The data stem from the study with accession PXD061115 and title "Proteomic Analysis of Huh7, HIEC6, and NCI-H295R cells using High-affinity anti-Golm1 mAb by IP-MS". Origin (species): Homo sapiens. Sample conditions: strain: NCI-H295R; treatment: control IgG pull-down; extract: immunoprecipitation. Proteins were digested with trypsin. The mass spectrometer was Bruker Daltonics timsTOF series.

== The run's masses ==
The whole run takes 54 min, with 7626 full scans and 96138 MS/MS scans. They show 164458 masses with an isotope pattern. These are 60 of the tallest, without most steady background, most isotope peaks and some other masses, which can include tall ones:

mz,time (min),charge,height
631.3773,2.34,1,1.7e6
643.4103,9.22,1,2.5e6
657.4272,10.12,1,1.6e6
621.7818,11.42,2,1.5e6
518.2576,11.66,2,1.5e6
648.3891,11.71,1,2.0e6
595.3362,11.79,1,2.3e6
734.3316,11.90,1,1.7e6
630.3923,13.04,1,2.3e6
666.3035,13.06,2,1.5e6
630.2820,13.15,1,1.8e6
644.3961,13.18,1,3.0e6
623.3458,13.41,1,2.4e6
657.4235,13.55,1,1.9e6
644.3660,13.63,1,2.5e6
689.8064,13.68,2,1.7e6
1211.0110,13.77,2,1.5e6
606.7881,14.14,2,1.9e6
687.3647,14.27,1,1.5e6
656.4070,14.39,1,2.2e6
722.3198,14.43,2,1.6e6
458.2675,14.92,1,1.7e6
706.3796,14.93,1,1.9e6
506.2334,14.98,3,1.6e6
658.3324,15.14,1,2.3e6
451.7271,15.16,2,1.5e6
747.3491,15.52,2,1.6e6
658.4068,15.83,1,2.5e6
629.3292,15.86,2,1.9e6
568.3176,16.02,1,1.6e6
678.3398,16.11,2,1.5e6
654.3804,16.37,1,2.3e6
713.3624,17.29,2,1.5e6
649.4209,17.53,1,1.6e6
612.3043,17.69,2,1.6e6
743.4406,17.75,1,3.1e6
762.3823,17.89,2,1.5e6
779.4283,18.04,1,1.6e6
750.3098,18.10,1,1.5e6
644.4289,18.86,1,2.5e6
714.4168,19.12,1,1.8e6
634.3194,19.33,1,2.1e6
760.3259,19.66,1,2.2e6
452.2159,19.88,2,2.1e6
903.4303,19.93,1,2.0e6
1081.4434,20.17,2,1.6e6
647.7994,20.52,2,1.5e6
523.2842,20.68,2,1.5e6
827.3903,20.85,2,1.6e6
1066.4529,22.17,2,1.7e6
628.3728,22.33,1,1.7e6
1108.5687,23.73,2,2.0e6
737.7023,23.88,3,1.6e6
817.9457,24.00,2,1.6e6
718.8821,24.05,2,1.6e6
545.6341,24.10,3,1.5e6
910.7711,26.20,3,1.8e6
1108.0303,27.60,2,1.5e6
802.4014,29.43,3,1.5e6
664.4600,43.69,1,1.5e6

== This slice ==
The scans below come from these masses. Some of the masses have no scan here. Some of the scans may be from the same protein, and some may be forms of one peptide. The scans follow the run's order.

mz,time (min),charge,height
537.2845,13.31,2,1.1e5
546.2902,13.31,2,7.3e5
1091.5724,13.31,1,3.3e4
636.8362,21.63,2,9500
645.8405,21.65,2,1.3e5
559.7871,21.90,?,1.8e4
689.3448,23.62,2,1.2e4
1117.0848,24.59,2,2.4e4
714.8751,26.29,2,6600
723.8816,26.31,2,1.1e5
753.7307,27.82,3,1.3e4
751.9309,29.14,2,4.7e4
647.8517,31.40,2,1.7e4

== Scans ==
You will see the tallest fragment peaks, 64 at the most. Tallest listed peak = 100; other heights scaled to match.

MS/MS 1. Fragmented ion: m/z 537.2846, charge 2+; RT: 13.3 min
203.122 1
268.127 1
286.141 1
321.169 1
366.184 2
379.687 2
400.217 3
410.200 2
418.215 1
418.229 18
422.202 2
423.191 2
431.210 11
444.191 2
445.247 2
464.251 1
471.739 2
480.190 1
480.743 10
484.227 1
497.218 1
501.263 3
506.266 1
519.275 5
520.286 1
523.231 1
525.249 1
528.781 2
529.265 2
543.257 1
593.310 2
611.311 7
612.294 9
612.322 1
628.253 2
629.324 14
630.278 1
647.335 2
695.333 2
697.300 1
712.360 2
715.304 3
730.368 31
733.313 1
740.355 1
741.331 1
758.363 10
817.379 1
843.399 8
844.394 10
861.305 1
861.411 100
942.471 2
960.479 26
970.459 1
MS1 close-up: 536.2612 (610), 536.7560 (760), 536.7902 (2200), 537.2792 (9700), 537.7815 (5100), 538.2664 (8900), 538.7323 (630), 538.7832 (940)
What each peak is: 861.411: y(8), 730.368: y(7), 960.479: y(9), 418.229: y(4), 629.324: y(6), 431.210: y(8)++, 480.743: y(9)++, 612.294: y(6)-NH3, 843.399: y(8)-H2O, 611.311: y(6)-H2O, 501.263: y(5), 400.217: y(4)-H2O, 942.471: y(9)-H2O, 712.360: y(7)-H2O, 444.191: MTQT(-18.01) internal, 410.200: TQT(-18.01)P internal, 445.247: b(4), 471.739: y(9)-H2O++, 422.202: y(8)-H2O++, 268.127: T(-18.01)PS internal
Call: IVMTQT(-18.01)PSSK
Reliability: 55%

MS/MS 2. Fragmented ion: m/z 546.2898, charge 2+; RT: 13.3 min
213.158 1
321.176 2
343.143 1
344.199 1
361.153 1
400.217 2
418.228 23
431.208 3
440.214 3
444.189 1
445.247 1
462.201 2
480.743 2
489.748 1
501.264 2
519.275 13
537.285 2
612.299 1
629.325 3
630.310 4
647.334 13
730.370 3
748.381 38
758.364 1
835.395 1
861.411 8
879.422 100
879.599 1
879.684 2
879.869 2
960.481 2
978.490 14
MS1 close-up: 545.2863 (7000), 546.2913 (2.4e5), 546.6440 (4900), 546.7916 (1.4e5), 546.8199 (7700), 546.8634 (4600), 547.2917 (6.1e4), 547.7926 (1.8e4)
What each peak is: 879.422: y(8), 748.381: y(7), 418.228: y(4), 978.490: y(9), 647.334: y(6), 519.275: y(5), 861.411: y(8)-H2O, 630.310: y(6)-NH3, 730.370: y(7)-H2O, 440.214: y(8)++, 629.325: y(6)-H2O, 431.208: y(8)-H2O++, 400.217: y(4)-H2O, 462.201: MTQT internal, 480.743: y(9)-H2O++, 537.285: parent-H2O++, 960.481: y(9)-H2O, 501.264: y(5)-H2O, 321.176: y(3), 344.199: b(3), 343.143: MTQ-H2O internal, 213.158: b(2), 445.247: b(4), 361.153: MTQ internal, 489.748: y(9)++
Call: IVMTQTPSSK
Reliability: 99%

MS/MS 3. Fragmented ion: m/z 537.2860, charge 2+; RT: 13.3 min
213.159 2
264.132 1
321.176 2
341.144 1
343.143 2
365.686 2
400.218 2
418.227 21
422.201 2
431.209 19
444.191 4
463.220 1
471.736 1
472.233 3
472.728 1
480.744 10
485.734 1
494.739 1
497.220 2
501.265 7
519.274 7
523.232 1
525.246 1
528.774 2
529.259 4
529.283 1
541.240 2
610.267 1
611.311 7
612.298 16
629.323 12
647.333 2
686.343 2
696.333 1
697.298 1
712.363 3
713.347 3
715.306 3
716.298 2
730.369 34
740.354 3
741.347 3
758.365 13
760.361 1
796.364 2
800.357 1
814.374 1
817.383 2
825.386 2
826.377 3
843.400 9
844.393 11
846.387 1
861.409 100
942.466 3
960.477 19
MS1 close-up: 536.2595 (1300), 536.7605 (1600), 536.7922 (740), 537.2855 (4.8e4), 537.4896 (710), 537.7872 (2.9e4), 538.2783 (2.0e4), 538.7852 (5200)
Against scan 2, the neutral mass is about 18.01 Da lighter. Recurring here: scan 2's b(2), y(3) and y(4). Shifted by that mass, divided by the ion's charge: scan 2's y(5) to 501.265, y(6) to 629.323, y(7) to 730.369, y(8) to 861.409, y(8)++ to 431.209.
What each peak is: 861.409: y(8), 730.369: y(7), 418.227: y(4), 960.477: y(9), 431.209: y(8)++, 612.298: y(6)-NH3, 629.323: y(6), 480.744: y(9)++, 843.400: y(8)-H2O, 501.265: y(5), 611.311: y(6)-H2O, 444.191: MTQT(-18.01) internal, 712.363: y(7)-H2O, 472.233: y(9)-NH3++, 713.347: y(7)-NH3, 942.466: y(9)-H2O, 321.176: y(3), 400.218: y(4)-H2O, 528.774: parent-NH3++, 213.159: b(2), 365.686: y(7)++, 422.201: y(8)-H2O++, 471.736: y(9)-H2O++
Call: IVMTQT(-18.01)PSSK
Reliability: 70%
Not ruled out: IVMT(-18.01)QTPSSK (confidence 10%)

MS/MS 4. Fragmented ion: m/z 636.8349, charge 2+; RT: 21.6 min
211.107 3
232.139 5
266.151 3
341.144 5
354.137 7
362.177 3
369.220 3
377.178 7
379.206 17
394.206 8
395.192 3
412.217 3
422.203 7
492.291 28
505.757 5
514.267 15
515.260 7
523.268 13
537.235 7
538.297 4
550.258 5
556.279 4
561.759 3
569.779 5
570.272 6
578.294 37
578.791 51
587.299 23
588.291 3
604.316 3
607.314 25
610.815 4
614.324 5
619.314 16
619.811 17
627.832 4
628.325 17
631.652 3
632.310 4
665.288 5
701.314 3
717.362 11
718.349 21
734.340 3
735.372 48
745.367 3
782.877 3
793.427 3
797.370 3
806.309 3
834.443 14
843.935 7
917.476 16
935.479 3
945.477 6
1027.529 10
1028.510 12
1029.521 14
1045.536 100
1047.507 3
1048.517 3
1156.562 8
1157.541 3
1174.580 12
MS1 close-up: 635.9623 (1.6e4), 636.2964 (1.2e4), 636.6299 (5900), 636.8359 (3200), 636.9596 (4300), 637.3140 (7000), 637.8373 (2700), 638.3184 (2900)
What each peak is: 1045.536: y(9), 578.791: y(10)-NH3++, 735.372: y(6), 578.294: y(10)-H2O++, 492.291: y(4), 607.314: y(5), 587.299: y(10)++, 718.349: y(6)-NH3, 628.325: parent-NH3++, 379.206: y(3), 917.476: y(8), 514.267: y(9)-H2O++, 1029.521: y(9)-NH3 iso1, 834.443: y(7), 523.268: y(9)++, 1028.510: y(9)-NH3, 717.362: y(6)-H2O, 1027.529: y(9)-H2O, 1156.562: y(10)-NH3, 422.203: b(4)-NH3, 232.139: y(2), 627.832: parent-H2O++, 538.297: b(5), 362.177: y(3)-NH3, 211.107: b(2)-NH3
Call: VQQT(-18.01)VQDLFGR
Reliability: 90%

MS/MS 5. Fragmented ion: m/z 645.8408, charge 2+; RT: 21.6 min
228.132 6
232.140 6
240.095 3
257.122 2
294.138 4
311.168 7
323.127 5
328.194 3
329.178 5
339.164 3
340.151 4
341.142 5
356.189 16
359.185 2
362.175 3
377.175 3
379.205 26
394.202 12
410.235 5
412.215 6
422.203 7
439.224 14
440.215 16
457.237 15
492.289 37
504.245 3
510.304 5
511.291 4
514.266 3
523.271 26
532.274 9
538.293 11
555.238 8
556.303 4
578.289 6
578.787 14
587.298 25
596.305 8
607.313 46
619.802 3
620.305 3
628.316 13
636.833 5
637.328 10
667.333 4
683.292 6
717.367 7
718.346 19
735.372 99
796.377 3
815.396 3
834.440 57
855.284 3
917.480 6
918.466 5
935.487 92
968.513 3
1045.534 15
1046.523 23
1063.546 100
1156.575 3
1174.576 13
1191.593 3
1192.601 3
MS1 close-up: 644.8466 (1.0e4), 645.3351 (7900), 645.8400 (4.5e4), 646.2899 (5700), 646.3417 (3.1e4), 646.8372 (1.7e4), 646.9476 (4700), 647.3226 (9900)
Against scan 4, the neutral mass is about 18.01 Da heavier. The peaks in common include scan 4's y(2), y(3), y(4), y(5), y(6) and y(7). Shifted by that mass, divided by the ion's charge: scan 4's b(5) to 556.303, y(8) to 935.487, y(9) to 1063.546, y(9)++ to 532.274, y(10)++ to 596.305.
What each peak is: 1063.546: y(9), 735.372: y(6), 935.487: y(8), 834.440: y(7), 607.313: y(5), 492.289: y(4), 379.205: y(3), 523.271: y(9)-H2O++, 587.298: y(10)-H2O++, 1046.523: y(9)-NH3, 718.346: y(6)-NH3, 356.189: b(3), 440.215: b(4)-NH3, 457.237: b(4), 1045.534: y(9)-H2O, 439.224: b(4)-H2O, 1174.576: y(10)-NH3, 538.293: b(5)-H2O, 637.328: parent-NH3++, 532.274: y(9)++, 596.305: y(10)++, 717.367: y(6)-H2O, 311.168: QTV-H2O internal, 232.140: y(2), 228.132: b(2), 917.480: y(8)-H2O, 329.178: QTV internal, 918.466: y(8)-NH3, 636.833: parent-H2O++, 556.303: b(5), 667.333: b(6)-NH3, 339.164: b(3)-NH3, 362.175: y(3)-NH3, 1192.601: y(10) iso1, 1191.593: y(10), 328.194: a(3), 257.122: QQ internal, 359.185: y(6)-H2O++
Call: VQQTVQDLFGR
Reliability: 99%

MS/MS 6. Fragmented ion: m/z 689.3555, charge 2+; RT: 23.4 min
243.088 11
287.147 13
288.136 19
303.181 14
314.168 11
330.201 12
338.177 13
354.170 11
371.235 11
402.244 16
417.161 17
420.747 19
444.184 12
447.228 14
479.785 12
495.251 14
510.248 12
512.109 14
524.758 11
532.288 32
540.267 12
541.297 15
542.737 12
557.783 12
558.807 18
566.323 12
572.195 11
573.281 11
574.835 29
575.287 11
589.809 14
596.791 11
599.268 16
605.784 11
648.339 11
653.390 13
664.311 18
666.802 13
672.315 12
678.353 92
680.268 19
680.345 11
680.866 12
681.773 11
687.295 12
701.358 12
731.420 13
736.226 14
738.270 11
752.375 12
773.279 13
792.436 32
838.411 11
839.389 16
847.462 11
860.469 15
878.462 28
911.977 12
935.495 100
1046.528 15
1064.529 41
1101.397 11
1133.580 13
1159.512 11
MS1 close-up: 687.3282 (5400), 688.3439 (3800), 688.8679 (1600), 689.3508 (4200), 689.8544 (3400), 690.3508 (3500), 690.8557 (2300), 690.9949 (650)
What each peak is: 935.495: y(8), 678.353: y(5), 1064.529: y(9), 878.462: y(7), 402.244: y(3), 1046.528: y(9)-H2O, 860.469: y(7)-H2O, 303.181: y(2), 314.168: b(3), 680.345: parent-H2O++
Call: EALEGSLFEVQR
Reliability: 99%

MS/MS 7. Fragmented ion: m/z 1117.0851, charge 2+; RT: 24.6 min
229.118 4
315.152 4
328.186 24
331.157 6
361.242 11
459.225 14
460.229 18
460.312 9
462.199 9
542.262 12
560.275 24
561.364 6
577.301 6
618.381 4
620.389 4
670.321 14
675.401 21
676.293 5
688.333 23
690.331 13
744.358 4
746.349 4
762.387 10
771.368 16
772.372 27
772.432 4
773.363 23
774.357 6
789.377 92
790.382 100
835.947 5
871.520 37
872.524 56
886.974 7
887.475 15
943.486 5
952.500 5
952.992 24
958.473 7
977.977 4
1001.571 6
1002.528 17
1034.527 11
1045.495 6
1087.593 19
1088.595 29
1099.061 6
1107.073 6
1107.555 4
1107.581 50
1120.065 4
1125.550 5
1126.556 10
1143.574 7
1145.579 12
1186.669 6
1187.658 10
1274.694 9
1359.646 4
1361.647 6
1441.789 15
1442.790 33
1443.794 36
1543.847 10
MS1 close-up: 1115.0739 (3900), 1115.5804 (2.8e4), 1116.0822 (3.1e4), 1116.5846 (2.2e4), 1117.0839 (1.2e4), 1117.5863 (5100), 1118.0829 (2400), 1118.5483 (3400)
What each peak is: 675.401: y(7), 361.242: y(3), 460.312: y(4), 561.364: y(5), 618.381: y(6)
Call: ADIVMTQTPSSVSAAVGGTVTIK
Reliability: 60%

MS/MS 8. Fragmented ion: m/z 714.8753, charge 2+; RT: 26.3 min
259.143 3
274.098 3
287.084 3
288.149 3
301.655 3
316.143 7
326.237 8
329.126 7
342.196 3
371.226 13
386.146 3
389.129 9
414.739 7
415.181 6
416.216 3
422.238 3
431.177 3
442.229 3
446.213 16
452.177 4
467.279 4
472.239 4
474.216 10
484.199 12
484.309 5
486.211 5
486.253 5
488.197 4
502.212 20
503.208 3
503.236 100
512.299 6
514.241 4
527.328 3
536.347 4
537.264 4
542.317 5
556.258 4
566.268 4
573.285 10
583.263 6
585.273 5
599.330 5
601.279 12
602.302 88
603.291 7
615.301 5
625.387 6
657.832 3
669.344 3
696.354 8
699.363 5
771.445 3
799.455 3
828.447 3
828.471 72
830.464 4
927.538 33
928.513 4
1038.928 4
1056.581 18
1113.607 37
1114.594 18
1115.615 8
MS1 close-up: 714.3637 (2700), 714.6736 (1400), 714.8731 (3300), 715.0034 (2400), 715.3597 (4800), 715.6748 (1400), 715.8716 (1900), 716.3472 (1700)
What each peak is: 503.236: y(5), 602.302: y(6), 828.471: y(8), 1113.607: y(11), 927.538: y(9), 502.212: b(5), 1056.581: y(10), 446.213: y(4), 601.279: b(6), 484.199: b(5)-H2O, 474.216: a(5), 573.285: a(6), 696.354: b(7)-H2O, 329.126: GGMT(-18.01) internal, 414.739: y(8)++, 415.181: DIGE internal, 583.263: b(6)-H2O, 486.211: y(5)-NH3, 585.273: y(6)-NH3
Call: SDIGEVILVGGMT(-18.01)R
Reliability: 85%

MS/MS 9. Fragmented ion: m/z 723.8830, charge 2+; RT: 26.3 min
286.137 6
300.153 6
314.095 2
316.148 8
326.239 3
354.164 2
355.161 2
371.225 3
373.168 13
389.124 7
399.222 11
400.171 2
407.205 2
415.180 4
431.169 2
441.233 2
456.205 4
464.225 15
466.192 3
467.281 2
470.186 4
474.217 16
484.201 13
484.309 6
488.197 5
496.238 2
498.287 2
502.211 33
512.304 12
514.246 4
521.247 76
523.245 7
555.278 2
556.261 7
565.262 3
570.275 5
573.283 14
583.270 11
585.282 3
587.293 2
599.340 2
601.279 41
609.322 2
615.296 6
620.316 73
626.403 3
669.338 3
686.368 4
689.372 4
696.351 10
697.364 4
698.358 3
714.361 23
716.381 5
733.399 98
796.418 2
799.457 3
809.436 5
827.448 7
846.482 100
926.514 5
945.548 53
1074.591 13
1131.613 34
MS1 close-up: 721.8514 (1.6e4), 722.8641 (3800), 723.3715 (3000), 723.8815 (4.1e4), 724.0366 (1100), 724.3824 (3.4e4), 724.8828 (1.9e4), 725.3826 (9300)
Against scan 8, the neutral mass is about 18.02 Da heavier. Recurring here: that scan's b(5) and b(6). Moved by the same mass: that scan's y(4) to 464.225, y(5) to 521.247, y(6) to 620.316, y(8) to 846.482, y(9) to 945.548.
What each peak is: 846.482: y(8), 733.399: y(7), 521.247: y(5), 620.316: y(6), 945.548: y(9), 601.279: b(6), 1131.613: y(11), 502.211: b(5), 714.361: b(7), 474.217: a(5), 464.225: y(4), 573.283: a(6), 484.201: b(5)-H2O, 373.168: b(4), 1074.591: y(10), 399.222: IGEV internal, 583.270: b(6)-H2O, 696.351: b(7)-H2O, 316.148: b(3), 827.448: b(8), 286.137: DIG internal, 300.153: IGE internal, 809.436: b(8)-H2O, 926.514: b(9), 686.368: a(7), 415.180: DIGE internal, 799.457: a(8), 326.239: VIL internal, 407.205: y(3), 355.161: b(4)-H2O
Call: SDIGEVILVGGMTR
Reliability: 99%

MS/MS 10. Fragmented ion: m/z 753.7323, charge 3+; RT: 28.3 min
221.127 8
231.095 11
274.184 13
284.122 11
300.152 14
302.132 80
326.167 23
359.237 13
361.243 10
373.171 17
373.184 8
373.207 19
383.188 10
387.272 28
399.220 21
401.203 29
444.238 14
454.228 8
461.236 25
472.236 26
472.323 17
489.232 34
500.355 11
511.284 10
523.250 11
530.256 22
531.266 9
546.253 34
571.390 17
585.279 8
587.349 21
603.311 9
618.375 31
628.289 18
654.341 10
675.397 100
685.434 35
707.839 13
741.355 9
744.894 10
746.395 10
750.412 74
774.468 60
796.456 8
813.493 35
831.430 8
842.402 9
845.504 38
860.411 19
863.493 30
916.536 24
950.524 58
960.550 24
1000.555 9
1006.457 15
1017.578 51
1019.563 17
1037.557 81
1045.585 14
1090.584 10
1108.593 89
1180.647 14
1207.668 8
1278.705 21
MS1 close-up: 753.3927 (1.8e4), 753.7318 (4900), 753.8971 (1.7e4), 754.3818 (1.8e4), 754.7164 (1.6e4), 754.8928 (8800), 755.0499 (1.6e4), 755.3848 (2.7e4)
What each peak is: none
Call: unknown

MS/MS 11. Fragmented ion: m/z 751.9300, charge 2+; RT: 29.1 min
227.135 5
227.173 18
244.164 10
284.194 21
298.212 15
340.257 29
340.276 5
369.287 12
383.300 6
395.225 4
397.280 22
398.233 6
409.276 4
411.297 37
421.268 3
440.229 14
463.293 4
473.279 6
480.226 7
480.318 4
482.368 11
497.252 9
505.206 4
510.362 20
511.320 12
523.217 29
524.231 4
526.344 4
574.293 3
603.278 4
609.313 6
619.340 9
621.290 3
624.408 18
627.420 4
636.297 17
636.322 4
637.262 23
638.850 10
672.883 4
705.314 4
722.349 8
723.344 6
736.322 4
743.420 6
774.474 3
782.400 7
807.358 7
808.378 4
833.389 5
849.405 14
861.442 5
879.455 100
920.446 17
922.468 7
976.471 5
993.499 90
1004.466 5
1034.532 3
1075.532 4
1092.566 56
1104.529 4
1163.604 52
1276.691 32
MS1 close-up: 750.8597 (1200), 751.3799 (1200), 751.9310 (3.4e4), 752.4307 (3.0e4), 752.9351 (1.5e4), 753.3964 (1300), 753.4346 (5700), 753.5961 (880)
What each peak is: 879.455: y(7), 993.499: y(8), 1092.566: y(9), 1163.604: y(10), 411.297: b(4), 1276.691: y(11), 340.257: b(3), 523.217: PYFD internal, 397.280: LIAV internal, 284.194: IAV internal, 510.362: b(5), 227.173: b(2), 624.408: b(6), 636.297: PYFDI internal, 298.212: LIA internal, 440.229: y(7)++, 482.368: a(5), 638.850: y(11)++, 244.164: y(2), 497.252: y(8)++, 619.340: y(5), 782.400: y(6), 383.300: a(4), 743.420: parent-NH3++, 976.471: y(8)-NH3, 227.135: y(2)-NH3, 861.442: y(7)-H2O, 1075.532: y(9)-NH3
Call: ILIAVNPYFDIPK
Reliability: 99%

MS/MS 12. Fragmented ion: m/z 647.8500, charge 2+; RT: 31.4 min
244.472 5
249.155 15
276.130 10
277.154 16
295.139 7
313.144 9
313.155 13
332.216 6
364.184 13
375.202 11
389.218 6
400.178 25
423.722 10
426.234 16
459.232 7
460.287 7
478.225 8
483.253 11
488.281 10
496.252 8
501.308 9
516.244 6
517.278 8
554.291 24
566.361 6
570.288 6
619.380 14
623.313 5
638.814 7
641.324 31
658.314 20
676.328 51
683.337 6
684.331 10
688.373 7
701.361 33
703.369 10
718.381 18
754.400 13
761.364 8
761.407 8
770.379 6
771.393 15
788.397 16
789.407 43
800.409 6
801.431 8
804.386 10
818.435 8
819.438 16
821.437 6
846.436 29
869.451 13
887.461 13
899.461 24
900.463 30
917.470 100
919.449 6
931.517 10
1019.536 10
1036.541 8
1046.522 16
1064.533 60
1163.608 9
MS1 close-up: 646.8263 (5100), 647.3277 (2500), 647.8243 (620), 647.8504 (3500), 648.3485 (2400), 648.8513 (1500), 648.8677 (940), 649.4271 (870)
What each peak is: 917.470: b(9), 1064.533: b(10), 676.328: b(6), 789.407: b(7), 846.436: b(8), 400.178: SPSQ internal, 899.461: b(9)-H2O, 554.291: PSQIGA internal, 658.314: b(6)-H2O, 426.234: PSQI internal, 1046.522: b(10)-H2O, 277.154: b(2), 249.155: a(2), 771.393: b(7)-H2O, 619.380: y(6), 364.184: b(3), 375.202: GAFV internal, 483.253: PSQIG internal, 931.517: y(9), 1163.608: b(11), 1036.541: a(10), 818.435: a(8), 389.218: IGAF internal
Call: LYSPSQIGAFVL
Reliability: 99%

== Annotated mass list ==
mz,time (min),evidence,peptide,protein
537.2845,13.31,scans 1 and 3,IVMTQT(-18.01)PSSK (uncertain),-
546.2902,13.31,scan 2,IVMTQTPSSK,-
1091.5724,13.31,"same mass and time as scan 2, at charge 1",IVMTQTPSSK,-
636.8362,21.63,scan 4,VQQT(-18.01)VQDLFGR,HSPA9
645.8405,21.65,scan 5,VQQTVQDLFGR,HSPA9
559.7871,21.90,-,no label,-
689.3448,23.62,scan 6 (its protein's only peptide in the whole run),EALEGSLFEVQR,CROCC (rests on one peptide)
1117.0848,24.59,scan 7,ADIVMTQTPSSVSAAVGGTVTIK (uncertain),-
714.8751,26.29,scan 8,SDIGEVILVGGMT(-18.01)R,HSPA9
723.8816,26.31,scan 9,SDIGEVILVGGMTR,HSPA9
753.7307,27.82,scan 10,no label,-
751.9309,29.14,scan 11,ILIAVNPYFDIPK,MYO6
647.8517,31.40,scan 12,LYSPSQIGAFVL,HSPA9

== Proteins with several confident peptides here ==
- Scans 4, 5, 8, 9 and 12: 3 peptides of Stress-70 protein, mitochondrial (HSPA9, P38646). These scans cover residues 160-171, 378-391 and 395-405 of its 679 residues.